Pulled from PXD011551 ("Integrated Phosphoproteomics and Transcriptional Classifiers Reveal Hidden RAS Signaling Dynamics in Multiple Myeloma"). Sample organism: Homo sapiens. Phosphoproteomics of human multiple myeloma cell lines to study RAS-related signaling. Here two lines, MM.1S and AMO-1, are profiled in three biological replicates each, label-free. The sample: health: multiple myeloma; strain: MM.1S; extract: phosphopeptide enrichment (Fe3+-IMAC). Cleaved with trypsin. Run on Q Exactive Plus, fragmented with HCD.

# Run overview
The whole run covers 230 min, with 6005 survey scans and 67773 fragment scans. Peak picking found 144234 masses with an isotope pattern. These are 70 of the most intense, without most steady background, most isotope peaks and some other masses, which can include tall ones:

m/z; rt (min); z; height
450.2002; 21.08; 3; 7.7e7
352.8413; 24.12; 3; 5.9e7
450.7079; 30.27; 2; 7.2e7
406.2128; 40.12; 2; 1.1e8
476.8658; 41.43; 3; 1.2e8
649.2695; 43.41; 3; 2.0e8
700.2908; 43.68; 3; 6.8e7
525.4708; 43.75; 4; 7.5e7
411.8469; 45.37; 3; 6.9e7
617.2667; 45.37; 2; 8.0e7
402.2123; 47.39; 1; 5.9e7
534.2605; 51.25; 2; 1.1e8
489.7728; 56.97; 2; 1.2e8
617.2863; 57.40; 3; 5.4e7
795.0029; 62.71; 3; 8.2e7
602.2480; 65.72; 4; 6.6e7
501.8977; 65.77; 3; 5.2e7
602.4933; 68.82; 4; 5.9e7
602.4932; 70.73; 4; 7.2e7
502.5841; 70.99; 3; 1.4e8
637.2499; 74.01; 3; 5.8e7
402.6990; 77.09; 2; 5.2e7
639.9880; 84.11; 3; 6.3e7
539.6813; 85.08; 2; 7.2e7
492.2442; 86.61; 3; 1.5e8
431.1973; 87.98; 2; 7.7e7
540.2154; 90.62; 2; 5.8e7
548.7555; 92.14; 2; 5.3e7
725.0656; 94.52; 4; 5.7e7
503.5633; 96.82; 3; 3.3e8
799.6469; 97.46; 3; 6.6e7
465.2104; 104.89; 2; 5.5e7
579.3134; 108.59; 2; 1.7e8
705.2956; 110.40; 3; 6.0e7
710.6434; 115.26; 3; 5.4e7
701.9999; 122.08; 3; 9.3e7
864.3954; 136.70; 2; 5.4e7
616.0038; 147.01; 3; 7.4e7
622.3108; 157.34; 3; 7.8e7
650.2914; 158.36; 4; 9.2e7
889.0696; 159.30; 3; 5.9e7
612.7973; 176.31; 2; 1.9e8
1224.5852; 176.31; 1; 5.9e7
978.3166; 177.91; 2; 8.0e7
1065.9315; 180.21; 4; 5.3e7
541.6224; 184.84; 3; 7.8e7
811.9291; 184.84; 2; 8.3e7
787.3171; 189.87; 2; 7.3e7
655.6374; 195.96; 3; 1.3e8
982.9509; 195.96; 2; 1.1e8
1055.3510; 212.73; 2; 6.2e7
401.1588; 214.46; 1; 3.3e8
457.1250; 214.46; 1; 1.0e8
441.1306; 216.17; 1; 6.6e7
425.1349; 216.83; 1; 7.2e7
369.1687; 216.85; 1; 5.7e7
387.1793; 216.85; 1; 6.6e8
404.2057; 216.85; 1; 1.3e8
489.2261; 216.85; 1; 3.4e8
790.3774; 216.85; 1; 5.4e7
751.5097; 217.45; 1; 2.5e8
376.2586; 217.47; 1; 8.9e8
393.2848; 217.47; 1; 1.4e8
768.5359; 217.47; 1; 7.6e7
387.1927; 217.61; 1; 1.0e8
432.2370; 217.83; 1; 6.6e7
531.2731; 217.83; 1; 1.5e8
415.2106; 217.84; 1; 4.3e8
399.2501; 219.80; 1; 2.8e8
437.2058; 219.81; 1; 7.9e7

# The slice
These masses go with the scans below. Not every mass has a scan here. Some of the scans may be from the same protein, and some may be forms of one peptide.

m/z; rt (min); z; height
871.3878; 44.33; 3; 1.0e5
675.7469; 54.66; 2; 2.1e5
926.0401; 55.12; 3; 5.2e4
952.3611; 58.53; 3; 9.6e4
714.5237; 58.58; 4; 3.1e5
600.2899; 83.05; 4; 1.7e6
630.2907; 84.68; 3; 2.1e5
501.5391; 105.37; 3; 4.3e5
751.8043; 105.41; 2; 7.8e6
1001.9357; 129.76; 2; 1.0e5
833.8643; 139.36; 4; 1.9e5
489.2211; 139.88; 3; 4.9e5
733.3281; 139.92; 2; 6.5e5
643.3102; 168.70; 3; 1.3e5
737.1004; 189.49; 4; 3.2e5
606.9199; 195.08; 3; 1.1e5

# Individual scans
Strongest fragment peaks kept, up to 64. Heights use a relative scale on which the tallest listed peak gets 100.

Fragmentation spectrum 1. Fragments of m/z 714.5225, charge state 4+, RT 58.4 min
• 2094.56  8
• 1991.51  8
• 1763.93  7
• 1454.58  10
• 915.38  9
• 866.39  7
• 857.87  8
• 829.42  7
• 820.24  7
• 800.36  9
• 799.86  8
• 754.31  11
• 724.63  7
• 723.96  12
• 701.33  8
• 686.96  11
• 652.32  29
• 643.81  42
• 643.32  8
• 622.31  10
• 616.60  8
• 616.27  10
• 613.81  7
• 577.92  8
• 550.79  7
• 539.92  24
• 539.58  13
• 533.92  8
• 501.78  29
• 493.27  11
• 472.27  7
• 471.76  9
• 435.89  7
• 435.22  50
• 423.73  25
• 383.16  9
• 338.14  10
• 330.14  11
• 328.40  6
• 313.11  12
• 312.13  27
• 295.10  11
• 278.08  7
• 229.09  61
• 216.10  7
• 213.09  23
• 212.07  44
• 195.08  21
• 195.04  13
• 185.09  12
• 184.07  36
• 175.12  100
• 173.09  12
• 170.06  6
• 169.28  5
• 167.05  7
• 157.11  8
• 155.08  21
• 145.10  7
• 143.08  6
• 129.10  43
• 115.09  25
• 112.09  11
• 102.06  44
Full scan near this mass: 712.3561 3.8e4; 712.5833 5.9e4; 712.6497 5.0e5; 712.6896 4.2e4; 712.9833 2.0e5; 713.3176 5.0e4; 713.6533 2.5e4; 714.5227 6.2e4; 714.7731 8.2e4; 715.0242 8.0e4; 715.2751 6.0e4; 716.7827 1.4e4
Marked peaks:
* 175.12 = y1
* 423.73 = y9(2+)
* 501.78 = y10(2+)
* 652.32 = y13(2+)
* 435.22 = y13(3+)
* 857.87 = y16(2+)
* 915.38 = y17(2+)
* 229.09 = b2
* 330.14 = b3
* 157.11 = y1-H2O
* 829.42 = y9-NH3
* 493.27 = y10-NH3(2+)
* 550.79 = y11-NH3(2+)
* 643.32 = y13-H2O(2+)
* 643.81 = y13-NH3(2+)
* 701.33 = y14-NH3(2+)
* 866.39 = y17-H3PO4(2+)
* 212.07 = b2-NH3
* 312.13 = b3-H2O
* 313.11 = b3-NH3
* 383.16 = b4-H2O
* 115.09 = internal-AA-CO
* 143.08 = internal-AA
* 145.10 = internal-TA-CO
* 155.08 = internal-TA-H2O
* 173.09 = internal-TA
* 216.10 = internal-NT
* 102.06 = Imm-E
* 112.09 = Imm-R-NH3
Likeliest peptide: NNTAAET[Phospho]EDDES[Phospho]DGEDRGGGTSGVRR
Confidence in the match: good
Also possible: none close

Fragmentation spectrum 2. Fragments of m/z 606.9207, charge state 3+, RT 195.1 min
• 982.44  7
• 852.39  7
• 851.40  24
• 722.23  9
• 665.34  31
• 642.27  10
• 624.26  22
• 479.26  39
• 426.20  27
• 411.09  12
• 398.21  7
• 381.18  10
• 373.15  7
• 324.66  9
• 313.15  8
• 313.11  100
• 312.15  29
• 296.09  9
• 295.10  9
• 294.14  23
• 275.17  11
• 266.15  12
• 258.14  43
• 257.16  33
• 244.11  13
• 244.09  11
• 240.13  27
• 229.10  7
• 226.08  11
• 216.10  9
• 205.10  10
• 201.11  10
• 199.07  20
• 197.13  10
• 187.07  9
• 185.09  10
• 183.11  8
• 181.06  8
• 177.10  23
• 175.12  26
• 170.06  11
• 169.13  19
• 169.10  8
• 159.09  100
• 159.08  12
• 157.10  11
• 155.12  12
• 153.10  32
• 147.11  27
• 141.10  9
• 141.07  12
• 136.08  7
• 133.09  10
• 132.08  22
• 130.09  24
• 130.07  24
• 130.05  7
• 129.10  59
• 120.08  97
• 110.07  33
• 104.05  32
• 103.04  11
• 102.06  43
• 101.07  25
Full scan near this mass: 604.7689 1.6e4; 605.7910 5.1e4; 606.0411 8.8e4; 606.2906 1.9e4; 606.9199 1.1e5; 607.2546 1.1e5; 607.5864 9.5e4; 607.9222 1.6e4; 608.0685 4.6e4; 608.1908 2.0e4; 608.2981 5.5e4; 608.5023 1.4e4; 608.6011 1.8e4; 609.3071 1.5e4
Marked peaks:
* 147.11 = y1
* 275.17 = y2
* 479.26 = y4
* 240.13 = y4(2+)
* 665.34 = y5
* 851.40 = y7
* 426.20 = y7(2+)
* 982.44 = y8
* 244.09 = b2
* 411.09 = b3
* 129.10 = y1-H2O
* 130.09 = y1-NH3
* 257.16 = y2-H2O
* 258.14 = y2-NH3
* 324.66 = y5-NH3(2+)
* 226.08 = b2-H2O
* 313.11 = b3-H3PO4
* 642.27 = b6-H3PO4
* 722.23 = b6-H2O
* 216.10 = a2
* 157.10 = internal-SP-CO
* 177.10 = internal-GF-CO
* 185.09 = internal-SP
* 187.07 = internal-GE
* 201.11 = internal-PM-CO
* 205.10 = internal-GF
* 229.10 = internal-PM
* 373.15 = internal-GEW
* 101.07 = Imm-Q
* 102.06 = Imm-E
* 104.05 = Imm-M
* 120.08 = Imm-F
* 159.09 = Imm-W
Likeliest peptide: NES[Phospho]LESPMGEWGFQK
Confidence in the match: fair
Also possible: NESLES[Phospho]PMGEWGFQK, speculative

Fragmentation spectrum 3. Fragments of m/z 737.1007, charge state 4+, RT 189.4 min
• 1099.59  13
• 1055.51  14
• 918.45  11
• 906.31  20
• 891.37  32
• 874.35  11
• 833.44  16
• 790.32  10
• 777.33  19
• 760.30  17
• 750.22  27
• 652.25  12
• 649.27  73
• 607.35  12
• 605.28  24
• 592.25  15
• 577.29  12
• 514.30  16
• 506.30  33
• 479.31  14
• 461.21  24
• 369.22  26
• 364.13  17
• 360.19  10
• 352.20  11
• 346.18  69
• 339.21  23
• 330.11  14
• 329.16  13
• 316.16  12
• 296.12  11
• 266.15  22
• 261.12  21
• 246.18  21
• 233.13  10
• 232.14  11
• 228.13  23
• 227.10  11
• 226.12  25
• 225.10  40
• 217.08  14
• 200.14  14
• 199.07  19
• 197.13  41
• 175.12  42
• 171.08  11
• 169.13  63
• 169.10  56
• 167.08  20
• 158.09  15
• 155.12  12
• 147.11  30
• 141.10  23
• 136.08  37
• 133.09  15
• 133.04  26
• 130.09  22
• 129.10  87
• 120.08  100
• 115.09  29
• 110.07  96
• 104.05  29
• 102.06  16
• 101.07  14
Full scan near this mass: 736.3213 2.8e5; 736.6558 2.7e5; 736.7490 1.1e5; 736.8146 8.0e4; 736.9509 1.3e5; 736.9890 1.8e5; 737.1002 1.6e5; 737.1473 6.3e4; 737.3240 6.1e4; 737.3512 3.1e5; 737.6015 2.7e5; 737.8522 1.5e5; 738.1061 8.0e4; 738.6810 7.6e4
Marked peaks:
* 175.12 = y1
* 232.14 = y2
* 346.18 = y3
* 461.21 = y4
* 592.25 = y5
* 649.27 = y6
* 777.33 = y7
* 891.37 = y8
* 225.10 = b2
* 750.22 = b6
* 906.31 = b8
* 158.09 = y1-NH3
* 329.16 = y3-NH3
* 760.30 = y7-NH3
* 874.35 = y8-NH3
* 652.25 = b6-H3PO4
* 101.07 = Imm-Q
* 104.05 = Imm-M
* 110.07 = Imm-H
Likeliest peptide: HSS[Phospho]WGDVGVGGSLKAPVLNLNQGMDNGR
Confidence in the match: good
Also possible: HS[Phospho]SWGDVGVGGSLKAPVLNLNQGMDNGR, speculative

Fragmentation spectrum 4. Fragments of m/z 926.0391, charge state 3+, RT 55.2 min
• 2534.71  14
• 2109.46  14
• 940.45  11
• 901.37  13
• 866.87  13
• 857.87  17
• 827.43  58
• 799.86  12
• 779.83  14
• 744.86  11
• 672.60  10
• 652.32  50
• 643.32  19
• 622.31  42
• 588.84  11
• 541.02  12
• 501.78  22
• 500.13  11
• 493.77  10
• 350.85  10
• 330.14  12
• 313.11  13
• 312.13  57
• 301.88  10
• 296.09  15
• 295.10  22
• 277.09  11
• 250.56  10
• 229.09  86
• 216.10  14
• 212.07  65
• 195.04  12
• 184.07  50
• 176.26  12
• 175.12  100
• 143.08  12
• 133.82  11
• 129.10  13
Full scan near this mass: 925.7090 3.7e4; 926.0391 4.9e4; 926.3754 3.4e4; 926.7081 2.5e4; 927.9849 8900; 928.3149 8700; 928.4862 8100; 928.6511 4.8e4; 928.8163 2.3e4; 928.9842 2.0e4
Marked peaks:
* 175.12 = y1
* 501.78 = y10(2+)
* 652.32 = y13(2+)
* 857.87 = y16(2+)
* 229.09 = b2
* 330.14 = b3
* 643.32 = y13-H2O(2+)
* 212.07 = b2-NH3
* 312.13 = b3-H2O
* 313.11 = b3-NH3
* 143.08 = internal-AA
* 216.10 = internal-NT
Likeliest peptide: NNTAAETEDDES[Phospho]DGEDRGGGTSGVRR via the M+1 peak
Confidence in the match: tentative
Also possible: none close

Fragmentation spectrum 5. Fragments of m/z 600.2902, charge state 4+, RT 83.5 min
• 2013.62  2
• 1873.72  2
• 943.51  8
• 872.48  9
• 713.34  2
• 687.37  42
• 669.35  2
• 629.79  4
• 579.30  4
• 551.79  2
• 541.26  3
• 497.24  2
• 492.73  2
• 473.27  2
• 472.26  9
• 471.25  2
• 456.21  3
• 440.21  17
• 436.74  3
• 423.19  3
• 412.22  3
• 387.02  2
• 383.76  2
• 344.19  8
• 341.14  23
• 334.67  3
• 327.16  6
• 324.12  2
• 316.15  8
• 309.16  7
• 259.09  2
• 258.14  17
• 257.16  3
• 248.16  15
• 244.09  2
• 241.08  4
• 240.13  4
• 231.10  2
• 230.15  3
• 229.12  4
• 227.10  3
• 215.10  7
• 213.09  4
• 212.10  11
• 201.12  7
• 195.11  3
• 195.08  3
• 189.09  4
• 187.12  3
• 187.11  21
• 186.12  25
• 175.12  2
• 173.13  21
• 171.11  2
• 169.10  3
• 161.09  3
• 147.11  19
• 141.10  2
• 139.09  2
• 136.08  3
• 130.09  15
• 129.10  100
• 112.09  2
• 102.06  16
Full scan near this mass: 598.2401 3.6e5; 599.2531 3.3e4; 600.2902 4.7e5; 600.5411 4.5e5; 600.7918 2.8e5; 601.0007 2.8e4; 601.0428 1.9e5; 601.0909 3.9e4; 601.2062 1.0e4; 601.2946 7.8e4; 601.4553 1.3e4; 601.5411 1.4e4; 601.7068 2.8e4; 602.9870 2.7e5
Marked peaks:
* 147.11 = y1
* 248.16 = y2
* 687.37 = y6
* 344.19 = y6(2+)
* 872.48 = y8
* 436.74 = y8(2+)
* 943.51 = y9
* 472.26 = y9(2+)
* 258.14 = b2
* 129.10 = y1-H2O
* 130.09 = y1-NH3
* 669.35 = y6-H2O
* 240.13 = b2-H2O
* 327.16 = b3-H3PO4
* 713.34 = b6-H3PO4
* 629.79 = b11-H3PO4(2+)
* 230.15 = a2
* 257.16 = internal-AGK
* 316.15 = internal-SID
* 341.14 = internal-PNE
* 440.21 = internal-PNEV
* 541.26 = internal-PNEVT
* 102.06 = Imm-E
Likeliest peptide: KES[Phospho]KEEETSIDVAGKPNEVTK
Confidence in the match: speculative
Also possible: KESKEEETS[Phospho]IDVAGKPNEVTK, speculative; KESKEEET[Phospho]SIDVAGKPNEVTK, speculative

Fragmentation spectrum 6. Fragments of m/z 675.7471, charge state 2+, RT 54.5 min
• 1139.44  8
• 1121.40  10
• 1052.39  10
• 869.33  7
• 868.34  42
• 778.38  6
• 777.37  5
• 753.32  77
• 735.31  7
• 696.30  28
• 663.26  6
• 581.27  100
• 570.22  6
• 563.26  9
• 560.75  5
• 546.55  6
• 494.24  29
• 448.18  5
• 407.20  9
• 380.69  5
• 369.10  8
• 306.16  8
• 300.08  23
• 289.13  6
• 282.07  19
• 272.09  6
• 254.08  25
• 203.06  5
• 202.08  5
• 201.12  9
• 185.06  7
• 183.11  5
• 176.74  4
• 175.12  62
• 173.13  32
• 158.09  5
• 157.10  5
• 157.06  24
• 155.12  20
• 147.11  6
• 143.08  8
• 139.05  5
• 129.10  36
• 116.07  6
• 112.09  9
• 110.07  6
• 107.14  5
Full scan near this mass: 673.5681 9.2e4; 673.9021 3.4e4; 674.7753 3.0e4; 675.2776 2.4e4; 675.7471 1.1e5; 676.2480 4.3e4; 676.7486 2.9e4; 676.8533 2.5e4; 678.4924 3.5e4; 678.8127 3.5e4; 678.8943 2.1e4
Marked peaks:
* 175.12 = y1
* 306.16 = y2
* 407.20 = y3
* 494.24 = y4
* 581.27 = y5
* 696.30 = y6
* 753.32 = y7
* 868.34 = y8
* 201.12 = b2
* 158.09 = y1-NH3
* 289.13 = y2-NH3
* 563.26 = y5-H2O
* 735.31 = y7-H2O
* 1052.39 = y10-H3PO4
* 570.22 = y11-H3PO4(2+)
* 183.11 = b2-H2O
* 173.13 = a2
* 185.06 = internal-DS-H2O
* 203.06 = internal-DS
* 112.09 = Imm-R-NH3
Likeliest peptide: LSS[Phospho]DDGDSSTMR
Confidence in the match: good
Also possible: LS[Phospho]SDDGDSSTMR, speculative

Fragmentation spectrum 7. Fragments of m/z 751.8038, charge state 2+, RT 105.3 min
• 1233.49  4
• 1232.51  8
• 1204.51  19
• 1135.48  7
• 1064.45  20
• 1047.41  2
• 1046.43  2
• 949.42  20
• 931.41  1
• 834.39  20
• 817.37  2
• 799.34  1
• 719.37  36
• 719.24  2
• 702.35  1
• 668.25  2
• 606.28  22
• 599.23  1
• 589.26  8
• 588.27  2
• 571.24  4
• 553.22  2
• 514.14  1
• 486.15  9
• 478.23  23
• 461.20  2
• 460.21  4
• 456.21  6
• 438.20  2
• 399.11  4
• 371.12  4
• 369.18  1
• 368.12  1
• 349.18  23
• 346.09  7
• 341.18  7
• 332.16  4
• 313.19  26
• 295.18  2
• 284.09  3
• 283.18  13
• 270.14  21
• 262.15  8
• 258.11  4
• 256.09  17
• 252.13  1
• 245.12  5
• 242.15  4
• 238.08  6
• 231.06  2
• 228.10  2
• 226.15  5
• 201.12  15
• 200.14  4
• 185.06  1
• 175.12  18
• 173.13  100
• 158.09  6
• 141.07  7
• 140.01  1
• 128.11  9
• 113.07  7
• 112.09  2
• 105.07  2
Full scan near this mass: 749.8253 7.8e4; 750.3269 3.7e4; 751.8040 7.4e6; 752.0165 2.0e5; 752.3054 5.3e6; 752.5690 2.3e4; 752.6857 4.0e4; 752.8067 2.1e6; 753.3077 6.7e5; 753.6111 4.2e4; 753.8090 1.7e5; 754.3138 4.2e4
Marked peaks:
* 175.12 = y1
* 262.15 = y2
* 349.18 = y3
* 478.23 = y4
* 606.28 = y5
* 719.37 = y6
* 834.39 = y7
* 949.42 = y8
* 1064.45 = y9
* 1135.48 = y10
* 201.12 = b2
* 368.12 = b3
* 158.09 = y1-NH3
* 245.12 = y2-NH3
* 332.16 = y3-NH3
* 460.21 = y4-H2O
* 461.20 = y4-NH3
* 588.27 = y5-H2O
* 589.26 = y5-NH3
* 817.37 = y7-NH3
* 931.41 = y8-H2O
* 1046.43 = y9-H2O
* 1047.41 = y9-NH3
* 1204.51 = y11-H3PO4
* 270.14 = b3-H3PO4
* 341.18 = b4-H3PO4
* 456.21 = b5-H3PO4
* 571.24 = b6-H3PO4
* 799.34 = b8-H3PO4
* 173.13 = a2
* 231.06 = internal-DD
* 242.15 = internal-LQ
* 258.11 = internal-QE
* 346.09 = internal-DDD
* 112.09 = Imm-R-NH3
Likeliest peptide: SIS[Phospho]ADDDLQESSR
Confidence in the match: firm
Also possible: none close

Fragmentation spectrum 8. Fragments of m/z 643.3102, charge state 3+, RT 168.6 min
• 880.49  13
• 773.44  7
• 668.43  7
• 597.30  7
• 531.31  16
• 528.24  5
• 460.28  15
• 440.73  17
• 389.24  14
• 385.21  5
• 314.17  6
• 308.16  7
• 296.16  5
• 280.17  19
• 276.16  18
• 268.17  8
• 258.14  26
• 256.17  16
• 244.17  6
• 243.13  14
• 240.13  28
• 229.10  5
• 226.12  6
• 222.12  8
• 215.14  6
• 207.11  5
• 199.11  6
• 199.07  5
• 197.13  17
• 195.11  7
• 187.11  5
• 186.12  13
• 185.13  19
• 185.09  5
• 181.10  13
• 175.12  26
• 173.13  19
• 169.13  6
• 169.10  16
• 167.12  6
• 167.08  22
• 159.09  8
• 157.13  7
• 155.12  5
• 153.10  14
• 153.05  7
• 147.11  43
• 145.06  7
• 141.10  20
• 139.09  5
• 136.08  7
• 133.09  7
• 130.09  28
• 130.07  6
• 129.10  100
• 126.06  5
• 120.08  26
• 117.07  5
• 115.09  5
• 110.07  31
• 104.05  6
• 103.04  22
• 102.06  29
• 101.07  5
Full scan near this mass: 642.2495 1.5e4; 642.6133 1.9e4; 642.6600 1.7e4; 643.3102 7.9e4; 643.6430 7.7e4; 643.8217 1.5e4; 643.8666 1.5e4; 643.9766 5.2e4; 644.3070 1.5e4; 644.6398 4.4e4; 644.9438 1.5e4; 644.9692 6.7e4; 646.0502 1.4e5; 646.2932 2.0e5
Marked peaks:
* 147.11 = y1
* 276.16 = y2
* 389.24 = y3
* 460.28 = y4
* 531.31 = y5
* 773.44 = y7
* 145.06 = b2
* 258.14 = b3
* 129.10 = y1-H2O
* 130.09 = y1-NH3
* 240.13 = b3-H2O
* 117.07 = a2
* 256.17 = internal-LAA
* 296.16 = internal-ELA-H2O
* 314.17 = internal-ELA
* 385.21 = internal-ELAA
* 102.06 = Imm-E
* 104.05 = Imm-M
Likeliest peptide: GSLGKDTTS[Phospho]PMELAALEK
Confidence in the match: fair
Also possible: GSLGKDTT[Phospho]SPMELAALEK, speculative; GS[Phospho]LGKDTTSPMELAALEK, speculative

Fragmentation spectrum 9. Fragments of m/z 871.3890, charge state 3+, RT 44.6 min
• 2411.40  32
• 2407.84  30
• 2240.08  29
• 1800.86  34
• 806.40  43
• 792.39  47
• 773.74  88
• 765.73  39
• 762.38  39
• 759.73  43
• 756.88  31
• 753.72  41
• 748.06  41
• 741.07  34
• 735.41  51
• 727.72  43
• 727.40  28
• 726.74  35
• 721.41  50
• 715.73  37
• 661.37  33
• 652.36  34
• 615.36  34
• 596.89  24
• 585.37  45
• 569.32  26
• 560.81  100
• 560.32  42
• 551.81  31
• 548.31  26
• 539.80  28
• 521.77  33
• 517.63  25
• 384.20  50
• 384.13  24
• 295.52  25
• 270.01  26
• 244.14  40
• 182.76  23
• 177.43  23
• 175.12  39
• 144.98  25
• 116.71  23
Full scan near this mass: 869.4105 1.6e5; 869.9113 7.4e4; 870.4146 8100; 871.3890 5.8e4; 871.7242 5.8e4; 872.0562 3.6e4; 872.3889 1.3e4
Marked peaks: no ion series assigned
Likeliest peptide: not identified

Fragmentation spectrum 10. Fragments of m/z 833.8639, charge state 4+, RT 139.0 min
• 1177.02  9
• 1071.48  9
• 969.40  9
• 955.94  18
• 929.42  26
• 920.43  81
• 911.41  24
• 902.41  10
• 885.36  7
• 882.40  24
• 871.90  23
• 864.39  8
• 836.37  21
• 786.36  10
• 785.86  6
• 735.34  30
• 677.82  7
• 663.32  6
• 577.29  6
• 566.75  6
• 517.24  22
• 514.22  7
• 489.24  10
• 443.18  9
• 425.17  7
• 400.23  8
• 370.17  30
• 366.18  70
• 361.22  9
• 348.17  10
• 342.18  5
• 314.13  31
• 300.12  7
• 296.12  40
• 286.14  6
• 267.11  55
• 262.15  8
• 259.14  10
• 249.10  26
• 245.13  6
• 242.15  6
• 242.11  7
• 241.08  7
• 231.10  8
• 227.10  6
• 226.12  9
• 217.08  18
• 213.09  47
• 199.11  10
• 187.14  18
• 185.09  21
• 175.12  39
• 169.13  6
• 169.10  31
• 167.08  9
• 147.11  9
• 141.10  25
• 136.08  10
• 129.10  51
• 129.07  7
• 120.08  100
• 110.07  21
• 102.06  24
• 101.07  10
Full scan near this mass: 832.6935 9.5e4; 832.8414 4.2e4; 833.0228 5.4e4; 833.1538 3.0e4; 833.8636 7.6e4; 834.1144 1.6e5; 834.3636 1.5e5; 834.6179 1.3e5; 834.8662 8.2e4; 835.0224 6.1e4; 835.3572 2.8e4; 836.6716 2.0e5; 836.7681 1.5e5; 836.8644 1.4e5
Marked peaks:
* 175.12 = y1
* 262.15 = y2
* 361.22 = y3
* 577.29 = y5
* 885.36 = y15(2+)
* 267.11 = b2
* 366.18 = b3
* 735.34 = b7
* 882.40 = b8
* 245.13 = y2-NH3
* 677.82 = y12-H3PO4(2+)
* 785.86 = y14-H3PO4(2+)
* 836.37 = y15-H3PO4(2+)
* 871.90 = y16-H3PO4(2+)
* 920.43 = y17-H3PO4(2+)
* 955.94 = y18-H3PO4(2+)
* 1177.02 = y22-H3PO4(2+)
* 249.10 = b2-H2O
* 348.17 = b3-H2O
* 102.06 = a1
* 141.10 = internal-AP-CO
* 167.08 = internal-PS-H2O
* 169.10 = internal-AP
* 185.09 = internal-PS
* 213.09 = internal-PD
* 217.08 = internal-DT
* 231.10 = internal-TE
* 242.11 = internal-PSG
* 296.12 = internal-PDT-H2O
* 314.13 = internal-PDT
* 370.17 = internal-PSGQ
* 443.18 = internal-PDTE
* 514.22 = internal-PDTEA
* 517.24 = internal-PSGQF
* 101.07 = Imm-Q
* 110.07 = Imm-H
* 120.08 = Imm-F
* 136.08 = Imm-Y
* 786.36 = y14-H3PO4(2+) isotope
Likeliest peptide: EHVPSGQFPDTEAPATSETS[Phospho]NSRSYSEVSR
Confidence in the match: speculative
Also possible: EHVPSGQFPDTEAPATSET[Phospho]SNSRSYSEVSR, speculative; EHVPSGQFPDTEAPATSETSNSRS[Phospho]YSEVSR, speculative; EHVPSGQFPDTEAPATSETSNS[Phospho]RSYSEVSR, speculative

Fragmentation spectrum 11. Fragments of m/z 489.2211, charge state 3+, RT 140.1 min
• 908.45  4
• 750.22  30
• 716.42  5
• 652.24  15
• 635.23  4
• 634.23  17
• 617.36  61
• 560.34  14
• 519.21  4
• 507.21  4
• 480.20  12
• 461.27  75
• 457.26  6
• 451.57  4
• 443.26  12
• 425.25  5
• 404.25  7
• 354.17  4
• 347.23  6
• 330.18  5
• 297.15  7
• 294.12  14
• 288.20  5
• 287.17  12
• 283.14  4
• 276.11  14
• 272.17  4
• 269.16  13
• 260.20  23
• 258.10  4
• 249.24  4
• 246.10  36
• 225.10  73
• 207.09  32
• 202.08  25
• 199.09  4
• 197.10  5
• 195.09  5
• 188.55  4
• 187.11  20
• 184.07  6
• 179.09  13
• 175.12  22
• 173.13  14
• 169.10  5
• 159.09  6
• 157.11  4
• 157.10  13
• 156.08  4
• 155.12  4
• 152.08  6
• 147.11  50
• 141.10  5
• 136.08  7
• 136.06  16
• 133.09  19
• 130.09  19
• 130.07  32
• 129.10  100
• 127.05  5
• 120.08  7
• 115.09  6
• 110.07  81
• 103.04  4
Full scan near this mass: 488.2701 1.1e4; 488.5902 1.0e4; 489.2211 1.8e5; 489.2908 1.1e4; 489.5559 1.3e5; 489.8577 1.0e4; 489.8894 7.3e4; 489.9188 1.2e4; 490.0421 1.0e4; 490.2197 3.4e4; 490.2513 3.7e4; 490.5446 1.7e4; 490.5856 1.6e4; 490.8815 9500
Marked peaks:
* 147.11 = y1
* 260.20 = y2
* 347.23 = y3
* 404.25 = y4
* 461.27 = y5
* 560.34 = y6
* 617.36 = y7
* 716.42 = y8
* 225.10 = b2
* 750.22 = b6
* 129.10 = y1-H2O
* 130.09 = y1-NH3
* 443.26 = y5-H2O
* 207.09 = b2-H2O
* 294.12 = b3-H3PO4
* 480.20 = b4-H3PO4
* 652.24 = b6-H3PO4
* 197.10 = a2
* 157.10 = internal-VG
* 184.07 = internal-GGS-H2O
* 202.08 = internal-GGS
* 110.07 = Imm-H
* 159.09 = Imm-W
Likeliest peptide: HSS[Phospho]WGDVGVGGSLK
Confidence in the match: good
Also possible: HS[Phospho]SWGDVGVGGSLK, speculative

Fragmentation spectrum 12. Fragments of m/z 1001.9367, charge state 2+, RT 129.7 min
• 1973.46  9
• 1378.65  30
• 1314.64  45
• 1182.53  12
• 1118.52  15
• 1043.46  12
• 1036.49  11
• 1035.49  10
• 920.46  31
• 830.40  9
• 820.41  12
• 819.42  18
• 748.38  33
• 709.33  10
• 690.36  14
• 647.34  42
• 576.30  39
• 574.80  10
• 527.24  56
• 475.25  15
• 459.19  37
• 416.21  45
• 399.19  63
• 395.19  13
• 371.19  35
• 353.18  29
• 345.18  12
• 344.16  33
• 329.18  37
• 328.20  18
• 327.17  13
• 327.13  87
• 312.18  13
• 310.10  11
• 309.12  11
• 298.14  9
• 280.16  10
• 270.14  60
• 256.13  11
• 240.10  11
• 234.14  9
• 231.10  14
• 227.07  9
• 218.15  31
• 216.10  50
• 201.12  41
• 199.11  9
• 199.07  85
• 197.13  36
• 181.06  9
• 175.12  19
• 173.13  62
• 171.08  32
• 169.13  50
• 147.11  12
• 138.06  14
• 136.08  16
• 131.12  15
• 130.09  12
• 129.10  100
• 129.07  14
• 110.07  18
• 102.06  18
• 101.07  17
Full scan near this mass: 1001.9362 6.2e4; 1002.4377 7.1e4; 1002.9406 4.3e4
Marked peaks:
* 147.11 = y1
* 218.15 = y2
* 475.25 = y4
* 576.30 = y5
* 647.34 = y6
* 748.38 = y7
* 819.42 = y8
* 920.46 = y9
* 1035.49 = y10
* 1182.53 = y11
* 1378.65 = y13
* 201.12 = b2
* 129.10 = y1-H2O
* 130.09 = y1-NH3
* 328.20 = y3-H2O
* 329.18 = y3-NH3
* 1118.52 = y11-CH4SO
* 270.14 = b3-H3PO4
* 399.19 = b4-H3PO4
* 527.24 = b5-H3PO4
* 173.13 = a2
* 344.16 = internal-PVM[Oxidation]
* 345.18 = internal-TATA
* 459.19 = internal-PVM[Oxidation]D
* 101.07 = Imm-Q
* 102.06 = Imm-E
* 1036.49 = y10 isotope
Likeliest peptide: SLS[Phospho]EQPVM[Oxidation]DTATATEQAK
Confidence in the match: good
Also possible: S[Phospho]LSEQPVM[Oxidation]DTATATEQAK, speculative

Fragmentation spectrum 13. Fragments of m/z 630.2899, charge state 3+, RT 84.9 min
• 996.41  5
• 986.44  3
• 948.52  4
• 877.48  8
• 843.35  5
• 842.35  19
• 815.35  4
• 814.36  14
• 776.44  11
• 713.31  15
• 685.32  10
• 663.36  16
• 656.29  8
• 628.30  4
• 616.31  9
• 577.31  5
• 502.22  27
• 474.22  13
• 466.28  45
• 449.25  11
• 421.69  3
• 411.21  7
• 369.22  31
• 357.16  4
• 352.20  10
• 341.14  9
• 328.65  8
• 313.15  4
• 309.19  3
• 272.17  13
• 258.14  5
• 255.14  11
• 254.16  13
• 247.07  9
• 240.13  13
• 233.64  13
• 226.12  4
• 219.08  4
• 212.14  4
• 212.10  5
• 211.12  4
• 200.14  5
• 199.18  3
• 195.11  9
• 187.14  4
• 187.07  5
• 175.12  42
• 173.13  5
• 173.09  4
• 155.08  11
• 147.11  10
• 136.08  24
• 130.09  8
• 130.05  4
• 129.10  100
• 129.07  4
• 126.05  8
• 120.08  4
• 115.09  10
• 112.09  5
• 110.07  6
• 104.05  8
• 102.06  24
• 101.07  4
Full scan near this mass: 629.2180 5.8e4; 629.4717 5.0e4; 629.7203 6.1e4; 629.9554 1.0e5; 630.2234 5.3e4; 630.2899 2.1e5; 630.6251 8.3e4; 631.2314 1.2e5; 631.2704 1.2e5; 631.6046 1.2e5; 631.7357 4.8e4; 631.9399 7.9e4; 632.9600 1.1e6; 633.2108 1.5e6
Marked peaks:
* 175.12 = y1
* 272.17 = y2
* 369.22 = y3
* 466.28 = y4
* 233.64 = y4(2+)
* 502.22 = b5
* 656.29 = b7
* 328.65 = b7(2+)
* 713.31 = b8
* 357.16 = b8(2+)
* 842.35 = b9
* 421.69 = b9(2+)
* 254.16 = y2-H2O
* 255.14 = y2-NH3
* 352.20 = y3-NH3
* 449.25 = y4-NH3
* 577.31 = y5-NH3
* 663.36 = y6-H3PO4
* 776.44 = y7-H3PO4
* 877.48 = y8-H3PO4
* 948.52 = y9-H3PO4
* 211.12 = b2-NH3
* 474.22 = a5
* 628.30 = a7
* 685.32 = a8
* 814.36 = a9
* 155.08 = internal-PG
* 173.09 = internal-AT
* 187.07 = internal-GE
* 195.11 = internal-PP
* 212.10 = internal-PGG
* 226.12 = internal-QP
* 341.14 = internal-PGGE
* 101.07 = Imm-Q
* 102.06 = Imm-E
* 112.09 = Imm-R-NH3
Likeliest peptide: ARGGC[Carbamidomethyl]PGGEATLS[Phospho]QPPPR via the M+1 peak
Confidence in the match: firm
Also possible: none close

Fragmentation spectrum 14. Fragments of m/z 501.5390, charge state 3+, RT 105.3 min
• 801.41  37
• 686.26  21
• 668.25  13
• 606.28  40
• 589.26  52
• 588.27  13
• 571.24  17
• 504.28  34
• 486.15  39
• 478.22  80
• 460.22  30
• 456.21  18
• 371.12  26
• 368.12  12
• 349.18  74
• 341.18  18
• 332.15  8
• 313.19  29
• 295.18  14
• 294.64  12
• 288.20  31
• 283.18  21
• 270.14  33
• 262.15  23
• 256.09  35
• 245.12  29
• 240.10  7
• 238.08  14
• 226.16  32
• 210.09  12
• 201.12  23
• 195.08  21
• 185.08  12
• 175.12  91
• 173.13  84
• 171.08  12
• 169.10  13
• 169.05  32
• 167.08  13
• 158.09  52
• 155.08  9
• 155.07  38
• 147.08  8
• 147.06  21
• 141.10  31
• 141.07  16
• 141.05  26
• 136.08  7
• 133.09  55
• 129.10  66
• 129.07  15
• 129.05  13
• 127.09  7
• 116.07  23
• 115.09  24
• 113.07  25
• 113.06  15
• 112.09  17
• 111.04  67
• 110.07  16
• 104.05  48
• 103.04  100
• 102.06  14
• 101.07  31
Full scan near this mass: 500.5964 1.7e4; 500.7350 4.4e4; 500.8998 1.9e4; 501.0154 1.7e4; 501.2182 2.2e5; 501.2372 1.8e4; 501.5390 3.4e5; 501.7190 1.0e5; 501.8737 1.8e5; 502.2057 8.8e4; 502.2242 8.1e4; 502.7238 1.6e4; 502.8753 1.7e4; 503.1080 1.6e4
The same neutral mass as scan 7, at another charge and at about the same time. Shared peaks include that scan's b2, b3, y1, y2, y3, y4 and y5.
Marked peaks:
* 175.12 = y1
* 262.15 = y2
* 349.18 = y3
* 478.22 = y4
* 606.28 = y5
* 201.12 = b2
* 368.12 = b3
* 158.09 = y1-NH3
* 245.12 = y2-NH3
* 332.15 = y3-NH3
* 460.22 = y4-H2O
* 588.27 = y5-H2O
* 589.26 = y5-NH3
* 294.64 = y5-H2O(2+)
* 270.14 = b3-H3PO4
* 341.18 = b4-H3PO4
* 456.21 = b5-H3PO4
* 571.24 = b6-H3PO4
* 686.26 = b7-H3PO4
* 173.13 = a2
* 101.07 = Imm-Q
* 102.06 = Imm-E
* 112.09 = Imm-R-NH3
Likeliest peptide: SIS[Phospho]ADDDLQESSR
Confidence in the match: good
Also possible: S[Phospho]ISADDDLQESSR, speculative

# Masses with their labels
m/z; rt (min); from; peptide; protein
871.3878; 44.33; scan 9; unassigned; -
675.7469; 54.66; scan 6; LSS[Phospho]DDGDSSTMR (site uncertain); NIPBL
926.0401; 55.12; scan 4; NNTAAETEDDES[Phospho]DGEDRGGGTSGVRR via the M+1 peak (uncertain); a variant or close relative of NIPBL, if the peptide is right
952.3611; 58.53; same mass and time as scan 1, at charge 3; NNTAAET[Phospho]EDDES[Phospho]DGEDRGGGTSGVRR; a variant or close relative of NIPBL
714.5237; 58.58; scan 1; NNTAAET[Phospho]EDDES[Phospho]DGEDRGGGTSGVRR; a variant or close relative of NIPBL
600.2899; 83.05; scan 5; KES[Phospho]KEEETSIDVAGKPNEVTK (site uncertain); SLC16A1
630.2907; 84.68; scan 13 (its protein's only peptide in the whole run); ARGGC[Carbamidomethyl]PGGEATLS[Phospho]QPPPR via the M+1 peak; BTF3 (rests on one peptide)
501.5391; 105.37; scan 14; SIS[Phospho]ADDDLQESSR (site uncertain); NELFE
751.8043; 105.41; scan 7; SIS[Phospho]ADDDLQESSR; NELFE
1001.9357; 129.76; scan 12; SLS[Phospho]EQPVM[Oxidation]DTATATEQAK (site uncertain); NELFE
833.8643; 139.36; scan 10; EHVPSGQFPDTEAPATSETS[Phospho]NSRSYSEVSR (site uncertain); STBD1
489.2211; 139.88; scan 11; HSS[Phospho]WGDVGVGGSLK (site uncertain); STBD1
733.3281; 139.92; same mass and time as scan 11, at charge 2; HSS[Phospho]WGDVGVGGSLK (site uncertain); STBD1
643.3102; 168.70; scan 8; GSLGKDTTS[Phospho]PMELAALEK (site uncertain); PACS1
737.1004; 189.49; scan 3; HSS[Phospho]WGDVGVGGSLKAPVLNLNQGMDNGR (site uncertain); STBD1
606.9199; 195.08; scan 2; NES[Phospho]LESPMGEWGFQK (site uncertain); STBD1

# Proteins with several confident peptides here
- Scans 1 and 6: 2 peptides of Nipped-B-like protein (NIPBL, Q6KC79) or of its close relatives. Scan 4 may belong here too.
- Scans 2, 3, 10 and 11: 4 peptides of Starch-binding domain-containing protein 1 (STBD1, O95210). These scans cover residues 113-157 and 209-236 of its 358 residues.
- Scans 7, 12 and 14: 2 peptides of Negative elongation factor E (NELFE, P18615). These scans cover residues 49-66 and 113-125 of its 380 residues.